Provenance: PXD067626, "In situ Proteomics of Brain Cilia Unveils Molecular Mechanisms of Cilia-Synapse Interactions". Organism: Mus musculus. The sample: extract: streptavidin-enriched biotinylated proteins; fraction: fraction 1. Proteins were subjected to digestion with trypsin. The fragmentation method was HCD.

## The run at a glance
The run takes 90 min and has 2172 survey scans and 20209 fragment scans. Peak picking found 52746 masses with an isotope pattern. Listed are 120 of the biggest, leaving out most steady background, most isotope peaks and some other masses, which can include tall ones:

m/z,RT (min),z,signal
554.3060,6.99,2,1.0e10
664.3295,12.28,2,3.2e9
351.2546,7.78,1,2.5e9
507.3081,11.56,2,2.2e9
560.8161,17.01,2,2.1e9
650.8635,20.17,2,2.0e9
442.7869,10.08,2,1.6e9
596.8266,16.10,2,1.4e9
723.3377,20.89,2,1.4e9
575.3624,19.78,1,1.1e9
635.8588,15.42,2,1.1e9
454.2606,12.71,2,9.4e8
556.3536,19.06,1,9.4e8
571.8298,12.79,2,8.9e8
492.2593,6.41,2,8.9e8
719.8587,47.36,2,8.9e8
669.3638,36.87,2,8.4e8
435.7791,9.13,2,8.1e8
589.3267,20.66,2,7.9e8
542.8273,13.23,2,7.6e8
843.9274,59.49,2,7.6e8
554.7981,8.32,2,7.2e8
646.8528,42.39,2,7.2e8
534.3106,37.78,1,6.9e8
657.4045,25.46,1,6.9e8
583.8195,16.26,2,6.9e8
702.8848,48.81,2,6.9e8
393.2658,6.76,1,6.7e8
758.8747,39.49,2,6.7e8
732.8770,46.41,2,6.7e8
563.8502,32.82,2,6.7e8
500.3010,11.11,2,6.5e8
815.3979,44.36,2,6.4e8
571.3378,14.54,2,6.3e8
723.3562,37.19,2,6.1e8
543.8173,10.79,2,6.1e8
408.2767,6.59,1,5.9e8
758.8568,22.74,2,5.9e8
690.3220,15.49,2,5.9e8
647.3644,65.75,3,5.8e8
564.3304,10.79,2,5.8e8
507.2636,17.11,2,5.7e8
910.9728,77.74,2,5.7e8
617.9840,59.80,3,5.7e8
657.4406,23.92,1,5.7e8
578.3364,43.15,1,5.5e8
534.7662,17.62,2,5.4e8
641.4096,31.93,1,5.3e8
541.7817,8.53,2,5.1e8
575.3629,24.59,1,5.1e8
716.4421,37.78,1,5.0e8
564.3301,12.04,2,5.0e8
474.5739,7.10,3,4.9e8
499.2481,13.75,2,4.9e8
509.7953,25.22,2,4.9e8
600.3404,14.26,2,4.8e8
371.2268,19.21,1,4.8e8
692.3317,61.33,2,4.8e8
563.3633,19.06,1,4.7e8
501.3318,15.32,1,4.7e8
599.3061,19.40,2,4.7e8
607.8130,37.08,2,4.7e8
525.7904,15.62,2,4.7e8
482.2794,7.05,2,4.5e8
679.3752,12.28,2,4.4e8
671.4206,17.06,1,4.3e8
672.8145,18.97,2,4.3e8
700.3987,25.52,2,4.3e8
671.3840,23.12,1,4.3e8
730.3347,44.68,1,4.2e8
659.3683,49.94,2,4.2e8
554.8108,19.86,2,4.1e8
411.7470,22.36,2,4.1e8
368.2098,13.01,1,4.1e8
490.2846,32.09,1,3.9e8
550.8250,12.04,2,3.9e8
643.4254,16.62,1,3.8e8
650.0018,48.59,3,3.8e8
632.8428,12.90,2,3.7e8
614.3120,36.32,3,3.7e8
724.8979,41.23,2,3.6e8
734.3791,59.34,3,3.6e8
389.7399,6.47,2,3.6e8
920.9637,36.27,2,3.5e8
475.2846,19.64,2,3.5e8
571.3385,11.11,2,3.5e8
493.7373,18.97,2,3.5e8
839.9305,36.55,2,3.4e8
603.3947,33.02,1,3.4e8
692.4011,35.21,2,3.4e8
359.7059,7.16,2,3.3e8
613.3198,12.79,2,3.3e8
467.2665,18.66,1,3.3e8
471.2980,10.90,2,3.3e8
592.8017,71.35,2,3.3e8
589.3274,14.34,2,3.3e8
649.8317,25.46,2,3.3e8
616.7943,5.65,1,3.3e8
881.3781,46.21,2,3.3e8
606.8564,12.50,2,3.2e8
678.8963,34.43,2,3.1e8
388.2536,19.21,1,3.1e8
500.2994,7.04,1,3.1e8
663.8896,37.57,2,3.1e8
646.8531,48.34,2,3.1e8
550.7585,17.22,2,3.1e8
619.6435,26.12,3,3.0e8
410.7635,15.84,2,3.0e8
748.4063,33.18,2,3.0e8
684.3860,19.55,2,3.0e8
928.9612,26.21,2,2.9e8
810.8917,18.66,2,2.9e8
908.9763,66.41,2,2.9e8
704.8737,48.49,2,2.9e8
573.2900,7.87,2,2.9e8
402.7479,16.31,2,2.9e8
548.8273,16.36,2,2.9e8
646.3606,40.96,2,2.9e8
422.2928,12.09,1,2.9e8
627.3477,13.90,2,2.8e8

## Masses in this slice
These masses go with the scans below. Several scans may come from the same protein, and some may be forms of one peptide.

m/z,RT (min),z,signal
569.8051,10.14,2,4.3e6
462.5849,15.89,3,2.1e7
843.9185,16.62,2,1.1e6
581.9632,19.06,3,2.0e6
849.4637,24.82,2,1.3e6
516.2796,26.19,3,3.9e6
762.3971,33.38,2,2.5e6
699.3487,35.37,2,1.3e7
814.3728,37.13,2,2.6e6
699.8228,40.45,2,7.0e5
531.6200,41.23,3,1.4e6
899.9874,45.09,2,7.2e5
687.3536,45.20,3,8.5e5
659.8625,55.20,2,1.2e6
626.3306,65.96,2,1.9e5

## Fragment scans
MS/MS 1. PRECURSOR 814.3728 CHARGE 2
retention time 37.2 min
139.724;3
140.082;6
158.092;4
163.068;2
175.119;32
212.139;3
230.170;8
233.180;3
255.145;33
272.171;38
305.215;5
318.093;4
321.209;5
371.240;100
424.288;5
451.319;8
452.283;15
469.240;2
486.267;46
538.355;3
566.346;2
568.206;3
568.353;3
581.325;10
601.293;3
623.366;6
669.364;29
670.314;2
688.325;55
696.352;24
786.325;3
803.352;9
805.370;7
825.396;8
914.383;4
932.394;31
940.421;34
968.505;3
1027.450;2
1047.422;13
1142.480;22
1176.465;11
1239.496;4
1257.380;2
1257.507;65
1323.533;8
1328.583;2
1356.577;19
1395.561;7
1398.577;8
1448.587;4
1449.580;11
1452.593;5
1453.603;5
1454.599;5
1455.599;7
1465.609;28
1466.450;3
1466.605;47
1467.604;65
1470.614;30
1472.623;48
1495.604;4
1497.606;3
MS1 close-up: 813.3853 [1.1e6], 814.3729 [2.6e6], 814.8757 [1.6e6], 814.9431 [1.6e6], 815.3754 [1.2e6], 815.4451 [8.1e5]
Annotated peaks: y1-NH3 = 158.092; y1 = 175.119; y2-NH3 = 255.145; y2 = 272.171; tag ion = 305.215; internal DSD = 318.093; y3 = 371.240; a1 = 424.288; b1 = 452.283; y4-NH3 = 469.240; y4 = 486.267; b2 = 581.325; y5 = 601.293; y6-H2O = 670.314; y6 = 688.325; b3 = 696.352; y7-NH3 = 786.325; y7 = 803.352; p-H2O²⁺ = 805.370; b4 = 825.396; y8-H2O = 914.383; y8 = 932.394; b5 = 940.421; b6 = 1027.450; y9 = 1047.422; b7 = 1142.480; y10 = 1176.465; b8-H2O = 1239.496; b8 = 1257.507; a9 = 1328.583; b9 = 1356.577
Hits:
1. (+304.21)-FEDEDSDDVPR, high

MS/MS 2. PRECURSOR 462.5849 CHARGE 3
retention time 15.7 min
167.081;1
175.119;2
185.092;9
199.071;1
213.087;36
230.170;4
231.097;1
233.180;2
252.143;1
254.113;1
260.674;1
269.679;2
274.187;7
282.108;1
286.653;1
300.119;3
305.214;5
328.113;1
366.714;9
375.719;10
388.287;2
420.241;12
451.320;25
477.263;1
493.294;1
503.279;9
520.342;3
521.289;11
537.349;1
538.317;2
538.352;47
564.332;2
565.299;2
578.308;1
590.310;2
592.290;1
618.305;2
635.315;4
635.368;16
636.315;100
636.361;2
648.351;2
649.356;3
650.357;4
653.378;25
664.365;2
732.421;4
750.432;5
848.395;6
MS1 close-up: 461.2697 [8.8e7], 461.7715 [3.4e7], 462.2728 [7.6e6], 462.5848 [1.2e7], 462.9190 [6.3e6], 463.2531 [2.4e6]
Annotated peaks: internal DP-CO = 185.092; internal DP = 213.087; y2-H2O²⁺ = 260.674; y2²⁺ = 269.679; internal PDS-H2O = 282.108; internal PDS = 300.119; tag ion = 305.214; internal DPD = 328.113; y4-H2O²⁺ = 366.714; y4²⁺ = 375.719; b1 = 420.241; y1 = 451.320; a2 = 493.294; b2-H2O = 503.279; y2-H2O = 520.342; b2 = 521.289; y2 = 538.352; b3-H2O = 618.305; y3-H2O = 635.368; b3 = 636.315; y3 = 653.378; y4-H2O = 732.421; y4 = 750.432; b5 = 848.395
Hits:
1. (+304.21)-DTDPDSK(+304.21), high

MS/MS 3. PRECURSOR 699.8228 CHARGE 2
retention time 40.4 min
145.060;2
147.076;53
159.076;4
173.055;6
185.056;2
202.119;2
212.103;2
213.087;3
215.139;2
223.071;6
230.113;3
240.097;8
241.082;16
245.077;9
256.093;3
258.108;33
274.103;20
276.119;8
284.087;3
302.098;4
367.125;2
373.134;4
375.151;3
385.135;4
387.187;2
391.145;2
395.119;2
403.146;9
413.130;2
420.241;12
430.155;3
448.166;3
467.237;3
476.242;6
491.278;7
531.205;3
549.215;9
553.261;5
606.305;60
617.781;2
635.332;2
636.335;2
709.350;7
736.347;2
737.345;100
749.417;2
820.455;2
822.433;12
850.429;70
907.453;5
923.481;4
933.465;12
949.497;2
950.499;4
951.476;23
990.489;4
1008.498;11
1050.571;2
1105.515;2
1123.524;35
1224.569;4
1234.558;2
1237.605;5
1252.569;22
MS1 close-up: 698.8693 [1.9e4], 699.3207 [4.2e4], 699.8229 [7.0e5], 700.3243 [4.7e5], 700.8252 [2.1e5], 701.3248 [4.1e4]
Annotated peaks: internal GD-CO = 145.060; y1 = 147.076; internal TG = 159.076; internal GD = 173.055; internal LT = 215.139; internal DE = 245.077; internal TGD-H2O = 256.093; y2-H2O = 258.108; internal TGD = 274.103; y2 = 276.119; internal GDE-H2O = 284.087; internal GDE = 302.098; y3-H2O = 373.134; internal LTGD = 387.187; y3 = 391.145; internal TGDE = 403.146; b1 = 420.241; y4-H2O = 430.155; y4 = 448.166; b2 = 491.278; y5-H2O = 531.205; y5 = 549.215; b3 = 606.305; a4 = 709.350; b4 = 737.345; a5 = 822.433; b5 = 850.429; a6 = 923.481; b6-H2O = 933.465; b6 = 951.476; b7-H2O = 990.489; b7 = 1008.498; b8-H2O = 1105.515; b8 = 1123.524; a9 = 1224.569; b9-H2O = 1234.558; b9 = 1252.569
Hits:
1. (+304.21)-DADMLTGDEQ, high

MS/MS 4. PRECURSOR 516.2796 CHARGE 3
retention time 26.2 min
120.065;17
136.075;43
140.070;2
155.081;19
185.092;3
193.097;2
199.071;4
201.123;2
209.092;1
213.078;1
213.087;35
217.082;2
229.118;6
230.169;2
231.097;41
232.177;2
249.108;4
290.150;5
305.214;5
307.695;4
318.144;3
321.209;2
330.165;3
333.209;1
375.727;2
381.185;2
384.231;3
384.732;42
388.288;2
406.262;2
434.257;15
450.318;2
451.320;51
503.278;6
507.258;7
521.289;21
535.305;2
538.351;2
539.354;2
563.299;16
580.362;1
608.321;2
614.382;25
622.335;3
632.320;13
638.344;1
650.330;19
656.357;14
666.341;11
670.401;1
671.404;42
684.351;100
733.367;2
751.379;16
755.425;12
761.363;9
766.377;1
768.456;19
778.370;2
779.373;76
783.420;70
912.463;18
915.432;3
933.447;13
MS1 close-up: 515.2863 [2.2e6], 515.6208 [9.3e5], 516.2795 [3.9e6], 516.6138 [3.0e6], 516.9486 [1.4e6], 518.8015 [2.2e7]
Annotated peaks: immonium Y = 136.075; internal PG = 155.081; internal ES-H2O = 199.071; internal ES = 217.082; tag ion = 305.214; y2²⁺ = 307.695; internal PGY = 318.144; y4²⁺ = 384.732; a1 = 406.262; b1 = 434.257; y1 = 451.320; a2 = 535.305; b2 = 563.299; y2 = 614.382; a3 = 622.335; b3-H2O = 632.320; b3 = 650.330; y3 = 671.404; a4 = 751.379; b4-H2O = 761.363; y4 = 768.456; b4 = 779.373; b6-H2O = 915.432; b6 = 933.447
Hits:
1. (+304.21)-EESEPGYK(+304.21), high

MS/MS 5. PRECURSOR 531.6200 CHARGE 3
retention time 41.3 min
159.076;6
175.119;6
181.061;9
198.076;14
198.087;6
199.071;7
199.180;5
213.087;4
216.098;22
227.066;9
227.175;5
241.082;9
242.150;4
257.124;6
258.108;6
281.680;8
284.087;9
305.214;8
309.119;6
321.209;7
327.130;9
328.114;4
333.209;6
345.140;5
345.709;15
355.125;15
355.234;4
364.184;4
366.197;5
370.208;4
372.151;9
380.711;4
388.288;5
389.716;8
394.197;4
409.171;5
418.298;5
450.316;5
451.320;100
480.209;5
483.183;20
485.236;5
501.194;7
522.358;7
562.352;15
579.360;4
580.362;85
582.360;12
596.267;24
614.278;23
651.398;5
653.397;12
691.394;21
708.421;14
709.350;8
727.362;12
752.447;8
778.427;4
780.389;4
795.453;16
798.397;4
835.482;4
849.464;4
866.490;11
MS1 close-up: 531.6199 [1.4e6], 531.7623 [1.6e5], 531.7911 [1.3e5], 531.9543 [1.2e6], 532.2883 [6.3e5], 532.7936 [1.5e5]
Annotated peaks: internal AS = 159.076; internal SQ-H2O = 198.087; internal LL-CO = 199.180; internal SQ = 216.098; b2-H2O = 227.066; internal LL = 227.175; internal QL = 242.150; internal GAQ = 257.124; internal QE = 258.108; y2-H2O²⁺ = 281.680; b3-H2O = 284.087; tag ion = 305.214; internal SQE-H2O = 327.130; internal SQE = 345.140; y3-H2O²⁺ = 345.709; b4-H2O = 355.125; internal QLL = 355.234; internal GAQL = 370.208; internal DGAQ = 372.151; y4-NH3²⁺ = 389.716; y1 = 451.320; b5-H2O = 483.183; b5 = 501.194; y2-H2O = 562.352; y2 = 580.362; b6-H2O = 596.267; b6 = 614.278; y3-NH3 = 691.394; y3 = 708.421; b7-H2O = 709.350; b7 = 727.362; y4-NH3 = 778.427; b8-H2O = 780.389; y4 = 795.453; b8 = 798.397; y5-NH3 = 849.464; y5 = 866.490
Hits:
1. EDGAQLLASQEK(+304.21), high

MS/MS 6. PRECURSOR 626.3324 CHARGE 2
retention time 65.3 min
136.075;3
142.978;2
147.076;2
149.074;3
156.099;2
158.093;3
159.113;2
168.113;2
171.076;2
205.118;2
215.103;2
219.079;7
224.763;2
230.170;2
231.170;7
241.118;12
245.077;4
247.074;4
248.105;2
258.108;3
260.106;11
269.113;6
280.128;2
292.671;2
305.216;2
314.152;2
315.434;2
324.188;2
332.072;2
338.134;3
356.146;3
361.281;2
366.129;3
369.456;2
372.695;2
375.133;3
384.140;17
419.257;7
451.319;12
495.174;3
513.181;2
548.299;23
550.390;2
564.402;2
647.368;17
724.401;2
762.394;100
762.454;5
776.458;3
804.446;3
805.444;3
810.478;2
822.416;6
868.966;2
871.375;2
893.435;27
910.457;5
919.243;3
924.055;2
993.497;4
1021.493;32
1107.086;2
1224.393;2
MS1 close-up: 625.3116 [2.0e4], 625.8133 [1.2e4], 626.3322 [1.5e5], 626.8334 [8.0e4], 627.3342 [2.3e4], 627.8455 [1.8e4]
Annotated peaks: internal VD = 215.103; internal DM-CO = 219.079; y2 = 231.170; internal DM = 247.074; internal MQ = 260.106; tag ion = 305.216; internal DMQ = 375.133; b1 = 419.257; b2 = 548.299; b3 = 647.368; b4 = 762.394; b5 = 893.435; a6 = 993.497; b6 = 1021.493
Hits:
1. (+304.21)-NEVDMQVL, high

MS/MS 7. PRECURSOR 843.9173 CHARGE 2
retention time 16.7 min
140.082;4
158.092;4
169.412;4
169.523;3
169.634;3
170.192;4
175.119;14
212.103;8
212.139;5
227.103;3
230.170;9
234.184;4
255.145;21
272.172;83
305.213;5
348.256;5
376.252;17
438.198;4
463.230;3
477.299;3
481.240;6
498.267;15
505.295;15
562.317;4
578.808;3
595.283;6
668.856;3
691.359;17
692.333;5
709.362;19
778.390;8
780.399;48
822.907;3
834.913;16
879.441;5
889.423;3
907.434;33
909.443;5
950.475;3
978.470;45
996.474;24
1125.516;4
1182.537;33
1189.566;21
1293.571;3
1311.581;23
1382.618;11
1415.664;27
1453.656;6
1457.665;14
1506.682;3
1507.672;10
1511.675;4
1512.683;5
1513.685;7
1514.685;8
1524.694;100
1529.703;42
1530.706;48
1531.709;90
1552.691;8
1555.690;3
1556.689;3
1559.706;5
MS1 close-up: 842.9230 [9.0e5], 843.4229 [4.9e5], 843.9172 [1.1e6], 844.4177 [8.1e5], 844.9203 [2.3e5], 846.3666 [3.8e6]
Annotated peaks: y1-NH3 = 158.092; y1 = 175.119; internal PN = 212.103; internal PE = 227.103; y2-NH3 = 255.145; y2 = 272.172; tag ion = 305.213; a1 = 348.256; b1 = 376.252; internal PNPE = 438.198; a2 = 477.299; y4-NH3 = 481.240; y4 = 498.267; b2 = 505.295; b3 = 562.317; y5-NH3 = 595.283; b4 = 691.359; y6-NH3 = 692.333; y6 = 709.362; b5 = 778.390; y7 = 780.399; p-H2O²⁺ = 834.913; a6 = 879.441; b6-H2O = 889.423; b6 = 907.434; y8 = 909.443; a7 = 950.475; b7 = 978.470; y9 = 996.474; y10 = 1125.516; y11 = 1182.537; b9 = 1189.566; y12-H2O = 1293.571; y12 = 1311.581; b11 = 1415.664
Hits:
1. (+304.21)-AEGESEAPNPEPR, high

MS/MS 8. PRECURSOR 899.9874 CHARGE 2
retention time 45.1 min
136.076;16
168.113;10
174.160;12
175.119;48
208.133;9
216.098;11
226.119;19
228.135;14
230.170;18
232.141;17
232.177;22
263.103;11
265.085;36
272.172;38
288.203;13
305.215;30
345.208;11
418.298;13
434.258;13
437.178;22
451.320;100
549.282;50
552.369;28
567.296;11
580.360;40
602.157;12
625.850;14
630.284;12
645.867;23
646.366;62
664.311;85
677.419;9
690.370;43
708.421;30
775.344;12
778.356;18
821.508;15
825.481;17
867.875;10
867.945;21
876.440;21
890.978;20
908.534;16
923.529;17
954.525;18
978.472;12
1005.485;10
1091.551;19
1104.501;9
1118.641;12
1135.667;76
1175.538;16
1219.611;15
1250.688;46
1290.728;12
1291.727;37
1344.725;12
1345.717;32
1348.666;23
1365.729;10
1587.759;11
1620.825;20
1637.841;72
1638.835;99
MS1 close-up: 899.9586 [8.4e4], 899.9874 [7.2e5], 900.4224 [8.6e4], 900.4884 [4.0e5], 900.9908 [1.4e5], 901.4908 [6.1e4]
Annotated peaks: tag ion = 305.215; b1 = 434.258; y1 = 451.320; b2 = 549.282; y2 = 580.360; y8²⁺ = 625.850; b3 = 664.311; y3 = 708.421; b4 = 778.356; y4 = 821.508; p-H2O²⁺ = 890.978; y5 = 908.534; b6 = 978.472; b7 = 1091.551; y7-NH3 = 1118.641; y7 = 1135.667; b8 = 1219.611; y8 = 1250.688; b9 = 1348.666; y9 = 1365.729
Hits:
1. (+304.21)-EDN(+0.98)NLSLQEK(+304.21), high

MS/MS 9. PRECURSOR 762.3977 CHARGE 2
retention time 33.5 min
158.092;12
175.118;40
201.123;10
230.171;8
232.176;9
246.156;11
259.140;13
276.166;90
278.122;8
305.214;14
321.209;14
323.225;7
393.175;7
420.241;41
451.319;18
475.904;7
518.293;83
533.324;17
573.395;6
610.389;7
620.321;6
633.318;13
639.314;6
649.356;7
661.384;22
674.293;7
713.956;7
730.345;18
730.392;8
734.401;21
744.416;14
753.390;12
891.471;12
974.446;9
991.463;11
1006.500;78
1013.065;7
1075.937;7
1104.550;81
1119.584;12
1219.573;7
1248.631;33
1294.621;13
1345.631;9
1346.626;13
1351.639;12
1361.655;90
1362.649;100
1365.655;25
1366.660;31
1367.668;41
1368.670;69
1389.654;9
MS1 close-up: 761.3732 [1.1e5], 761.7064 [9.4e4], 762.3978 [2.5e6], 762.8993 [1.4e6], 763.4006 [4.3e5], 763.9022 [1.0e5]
Annotated peaks: y1-NH3 = 158.092; y1 = 175.118; y2-NH3 = 259.140; y2 = 276.166; tag ion = 305.214; b1 = 420.241; y4 = 518.293; b2 = 533.324; y5 = 633.318; b3 = 661.384; b4-H2O = 744.416; p-H2O²⁺ = 753.390; b5 = 891.471; y8-NH3 = 974.446; y8 = 991.463; b6 = 1006.500; y9 = 1104.550; b7 = 1119.584; b8 = 1248.631
Hits:
1. (+304.21)-DIQTEDIETR, high

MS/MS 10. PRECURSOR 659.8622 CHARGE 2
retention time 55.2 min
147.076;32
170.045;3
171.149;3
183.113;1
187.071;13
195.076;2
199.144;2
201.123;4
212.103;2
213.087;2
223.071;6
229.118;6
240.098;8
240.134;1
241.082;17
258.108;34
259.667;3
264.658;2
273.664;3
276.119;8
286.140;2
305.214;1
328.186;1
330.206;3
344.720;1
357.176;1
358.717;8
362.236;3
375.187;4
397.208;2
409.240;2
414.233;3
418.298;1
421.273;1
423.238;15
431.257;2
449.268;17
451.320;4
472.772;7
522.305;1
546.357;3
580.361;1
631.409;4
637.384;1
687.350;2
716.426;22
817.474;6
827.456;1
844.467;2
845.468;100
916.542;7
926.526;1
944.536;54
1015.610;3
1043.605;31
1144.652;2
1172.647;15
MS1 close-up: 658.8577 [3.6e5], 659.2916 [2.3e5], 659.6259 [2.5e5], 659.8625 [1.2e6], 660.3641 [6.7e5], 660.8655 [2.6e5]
Annotated peaks: y1 = 147.076; internal VV-CO = 171.149; internal GE = 187.071; internal VV = 199.144; internal EV-CO = 201.123; internal EV = 229.118; y2-H2O = 258.108; y2 = 276.119; internal GEV = 286.140; tag ion = 305.214; internal EVV = 328.186; y3-H2O = 357.176; b1 = 362.236; y3 = 375.187; internal PLGE = 397.208; a2 = 421.273; b2-H2O = 431.257; b2 = 449.268; b5 = 716.426; a6 = 817.474; b6-H2O = 827.456; b6 = 845.468; a7 = 916.542; b7-H2O = 926.526; b7 = 944.536; a8 = 1015.610; b8 = 1043.605; a9 = 1144.652; b9 = 1172.647
Hits:
1. (+304.21)-GSPLGEVVEQ, high

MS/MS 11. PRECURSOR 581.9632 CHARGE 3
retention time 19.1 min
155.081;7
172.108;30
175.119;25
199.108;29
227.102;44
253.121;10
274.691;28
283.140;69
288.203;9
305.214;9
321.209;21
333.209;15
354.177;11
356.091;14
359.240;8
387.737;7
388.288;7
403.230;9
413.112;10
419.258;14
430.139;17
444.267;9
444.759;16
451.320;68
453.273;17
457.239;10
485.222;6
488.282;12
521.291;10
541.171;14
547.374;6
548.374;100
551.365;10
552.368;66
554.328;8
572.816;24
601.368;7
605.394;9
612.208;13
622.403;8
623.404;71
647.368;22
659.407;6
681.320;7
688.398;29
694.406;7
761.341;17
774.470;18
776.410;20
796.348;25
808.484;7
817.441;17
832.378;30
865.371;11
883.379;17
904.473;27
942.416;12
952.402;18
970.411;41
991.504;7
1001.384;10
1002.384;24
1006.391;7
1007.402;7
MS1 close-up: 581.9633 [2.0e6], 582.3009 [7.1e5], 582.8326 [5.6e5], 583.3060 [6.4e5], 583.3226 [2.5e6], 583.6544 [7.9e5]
Annotated peaks: y2²⁺ = 274.691; tag ion = 305.214; y4²⁺ = 387.737; y1 = 451.320; b2 = 521.291; y2 = 548.374; y3-H2O = 659.407; b3 = 681.320; y4 = 774.470; b4 = 796.348; b5-H2O = 865.371; b5 = 883.379; a6 = 942.416; b6-H2O = 952.402; b6 = 970.411
Hits:
1. (+304.21)-SEC(+57.02)DSSPEPK(+304.21), high

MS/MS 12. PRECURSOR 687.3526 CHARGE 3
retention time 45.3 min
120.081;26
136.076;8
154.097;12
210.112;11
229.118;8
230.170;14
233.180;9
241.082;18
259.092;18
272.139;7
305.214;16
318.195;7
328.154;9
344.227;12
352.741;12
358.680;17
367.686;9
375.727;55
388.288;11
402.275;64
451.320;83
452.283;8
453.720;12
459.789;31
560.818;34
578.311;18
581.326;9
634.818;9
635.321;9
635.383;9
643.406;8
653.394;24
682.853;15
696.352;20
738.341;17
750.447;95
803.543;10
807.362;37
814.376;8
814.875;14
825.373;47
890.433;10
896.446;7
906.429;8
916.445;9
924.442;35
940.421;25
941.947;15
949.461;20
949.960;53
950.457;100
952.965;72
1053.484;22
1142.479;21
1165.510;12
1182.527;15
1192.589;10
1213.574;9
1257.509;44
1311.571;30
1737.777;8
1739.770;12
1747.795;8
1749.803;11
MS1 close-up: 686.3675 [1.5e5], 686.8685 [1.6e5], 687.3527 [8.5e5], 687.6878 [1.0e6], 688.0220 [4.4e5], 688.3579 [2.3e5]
Relative to scan 1, the neutral mass is about 432.30 Da heavier. Recurring here: scan 1's b1, b2, b3, b5, b7 and b8. Shifted by that mass: that scan's y3 to 803.543 (y4 here).
Annotated peaks: immonium F = 120.081; tag ion = 305.214; y3-NH3²⁺ = 344.227; y3²⁺ = 352.741; y4²⁺ = 402.275; y1 = 451.320; b1 = 452.283; y5²⁺ = 459.789; y7²⁺ = 560.818; b2 = 581.326; y9²⁺ = 682.853; b3 = 696.352; y4 = 803.543; b5 = 940.421; b7 = 1142.479; b8 = 1257.509
Hits:
1. (+304.21)-FEDEDSDDVPRK(+304.21), high

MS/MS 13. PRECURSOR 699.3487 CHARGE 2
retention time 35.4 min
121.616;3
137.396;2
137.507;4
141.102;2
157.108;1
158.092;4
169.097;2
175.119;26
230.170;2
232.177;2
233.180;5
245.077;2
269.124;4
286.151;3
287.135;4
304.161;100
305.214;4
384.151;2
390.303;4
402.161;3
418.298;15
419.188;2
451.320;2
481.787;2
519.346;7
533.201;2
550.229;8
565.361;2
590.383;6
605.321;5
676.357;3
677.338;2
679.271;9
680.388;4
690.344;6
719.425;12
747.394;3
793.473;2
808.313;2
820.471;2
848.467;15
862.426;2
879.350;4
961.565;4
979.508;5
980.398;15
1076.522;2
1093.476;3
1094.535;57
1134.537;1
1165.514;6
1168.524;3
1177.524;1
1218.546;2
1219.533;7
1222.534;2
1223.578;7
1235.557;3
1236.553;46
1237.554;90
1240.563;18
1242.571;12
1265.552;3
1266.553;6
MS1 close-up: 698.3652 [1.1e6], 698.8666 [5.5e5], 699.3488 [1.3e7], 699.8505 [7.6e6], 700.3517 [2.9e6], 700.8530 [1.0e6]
Annotated peaks: y1-H2O = 157.108; y1-NH3 = 158.092; y1 = 175.119; internal DE = 245.077; y2-H2O = 286.151; y2-NH3 = 287.135; y2 = 304.161; tag ion = 305.214; a1 = 390.303; y3-NH3 = 402.161; b1 = 418.298; y3 = 419.188; b2 = 519.346; y4-NH3 = 533.201; y4 = 550.229; b3 = 590.383; y5 = 679.271; p-H2O²⁺ = 690.344; b4 = 719.425; y6 = 808.313; a5 = 820.471; b5 = 848.467; y7 = 879.350; b6 = 979.508; y8 = 980.398; b7-H2O = 1076.522; b7 = 1094.535; b8 = 1223.578
Hits:
1. (+304.21)-LTAEEMDER, high

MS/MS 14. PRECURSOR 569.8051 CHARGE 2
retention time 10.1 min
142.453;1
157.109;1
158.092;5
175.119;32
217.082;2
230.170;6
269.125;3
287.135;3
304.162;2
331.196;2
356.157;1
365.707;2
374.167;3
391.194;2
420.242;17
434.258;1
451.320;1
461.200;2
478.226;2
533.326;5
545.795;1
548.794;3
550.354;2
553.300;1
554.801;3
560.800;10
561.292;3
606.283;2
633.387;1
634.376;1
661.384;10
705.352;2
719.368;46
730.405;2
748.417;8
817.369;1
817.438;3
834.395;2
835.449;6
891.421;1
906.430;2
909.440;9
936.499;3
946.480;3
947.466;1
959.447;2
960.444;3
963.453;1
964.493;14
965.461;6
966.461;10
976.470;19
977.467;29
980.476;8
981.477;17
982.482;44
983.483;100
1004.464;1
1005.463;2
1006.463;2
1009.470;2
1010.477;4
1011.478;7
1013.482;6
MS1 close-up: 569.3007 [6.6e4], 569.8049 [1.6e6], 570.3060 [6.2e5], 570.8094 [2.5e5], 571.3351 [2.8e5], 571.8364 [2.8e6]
Annotated peaks: y1-H2O = 157.109; y1-NH3 = 158.092; y1 = 175.119; y2-NH3 = 287.135; y2 = 304.162; y3-NH3 = 374.167; y3 = 391.194; b1 = 420.242; y4-NH3 = 461.200; y4 = 478.226; b2 = 533.326; p-H2O²⁺ = 560.800; p-NH3²⁺ = 561.292; y5 = 606.283; a3 = 633.387; b3 = 661.384; y6 = 719.368; b4-H2O = 730.405; b4 = 748.417; b5-H2O = 817.438; b5 = 835.449; a6 = 936.499; b6-H2O = 946.480; b6-NH3 = 947.466; b6 = 964.493
Hits:
1. (+304.21)-DLQSSER, high

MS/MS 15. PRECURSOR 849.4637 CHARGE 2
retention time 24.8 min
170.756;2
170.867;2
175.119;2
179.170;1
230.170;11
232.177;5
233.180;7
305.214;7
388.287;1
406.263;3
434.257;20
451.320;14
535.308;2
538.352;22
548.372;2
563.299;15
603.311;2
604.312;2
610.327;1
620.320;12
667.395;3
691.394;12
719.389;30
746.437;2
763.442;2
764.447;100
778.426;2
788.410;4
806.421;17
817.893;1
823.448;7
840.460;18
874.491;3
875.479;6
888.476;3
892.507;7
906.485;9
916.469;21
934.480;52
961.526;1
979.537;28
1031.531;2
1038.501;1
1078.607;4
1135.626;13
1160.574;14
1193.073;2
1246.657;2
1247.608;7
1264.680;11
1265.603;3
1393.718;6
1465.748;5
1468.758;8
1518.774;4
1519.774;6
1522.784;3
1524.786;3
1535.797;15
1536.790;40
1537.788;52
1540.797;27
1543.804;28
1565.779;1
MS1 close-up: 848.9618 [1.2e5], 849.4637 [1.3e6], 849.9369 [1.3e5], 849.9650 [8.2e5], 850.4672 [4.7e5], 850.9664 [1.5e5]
Annotated peaks: tag ion = 305.214; a1 = 406.263; b1 = 434.257; y1 = 451.320; a2 = 535.308; y2 = 538.352; b2 = 563.299; b3 = 620.320; y3 = 667.395; a4 = 691.394; b4 = 719.389; y4-H2O = 746.437; y4 = 764.447; a5 = 778.426; b5-H2O = 788.410; b5 = 806.421; p-H2O²⁺ = 840.460; y5-H2O = 874.491; y5-NH3 = 875.479; y5 = 892.507; a6 = 906.485; b6-H2O = 916.469; b6 = 934.480; y6-H2O = 961.526; y6 = 979.537; b7 = 1031.531; y7 = 1078.607; y8 = 1135.626; b8 = 1160.574; y9-H2O = 1246.657; b9 = 1247.608; y9 = 1264.680
Hits:
1. (+304.21)-EEGVSQPESK(+304.21), high

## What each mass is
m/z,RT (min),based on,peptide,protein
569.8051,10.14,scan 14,(+304.21)-DLQSSER,Srrm2
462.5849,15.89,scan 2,(+304.21)-DTDPDSK(+304.21),Septin11 (or a close relative)
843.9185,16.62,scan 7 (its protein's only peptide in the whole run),(+304.21)-AEGESEAPNPEPR,Srsf4 (rests on one peptide)
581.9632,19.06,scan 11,(+304.21)-SEC(+57.02)DSSPEPK(+304.21),Srrm2
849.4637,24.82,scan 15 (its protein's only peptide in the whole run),(+304.21)-EEGVSQPESK(+304.21),Arid1b (rests on one peptide)
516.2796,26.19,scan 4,(+304.21)-EESEPGYK(+304.21),Qars1
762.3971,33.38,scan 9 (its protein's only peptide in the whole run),(+304.21)-DIQTEDIETR,Dync2i1 (rests on one peptide)
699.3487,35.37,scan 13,(+304.21)-LTAEEMDER,Iqgap1
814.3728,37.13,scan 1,(+304.21)-FEDEDSDDVPR,Rbm25
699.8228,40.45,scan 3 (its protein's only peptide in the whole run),(+304.21)-DADMLTGDEQ,Smyd3 (rests on one peptide)
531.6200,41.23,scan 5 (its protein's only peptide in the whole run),EDGAQLLASQEK(+304.21),Mrps30 (rests on one peptide)
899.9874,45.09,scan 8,(+304.21)-EDN(+0.98)NLSLQEK(+304.21),Iqgap1
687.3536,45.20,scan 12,(+304.21)-FEDEDSDDVPRK(+304.21),Rbm25
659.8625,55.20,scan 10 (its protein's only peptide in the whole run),(+304.21)-GSPLGEVVEQ,Dap3 (rests on one peptide)
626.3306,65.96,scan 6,(+304.21)-NEVDMQVL,Qars1

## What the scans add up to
- Scans 1 and 12: 2 peptides of RNA-binding protein 25 (Rbm25, B2RY56). These scans cover residues 693-704 of its 838 residues.
- Scans 4 and 6: 2 peptides of Glutamine--tRNA ligase (Qars1, Q8BML9). These scans cover residues 167-174 and 621-628 of its 775 residues.
- Scans 8 and 13: 2 peptides of Ras GTPase-activating-like protein IQGAP1 (Iqgap1, Q9JKF1). These scans cover residues 26-34 and 1446-1455 of its 1657 residues.
- Scans 11 and 14: 2 peptides of Serine/arginine repetitive matrix protein 2 (Srrm2, Q8BTI8). These scans cover residues 1434-1443 and 2663-2669 of its 2703 residues.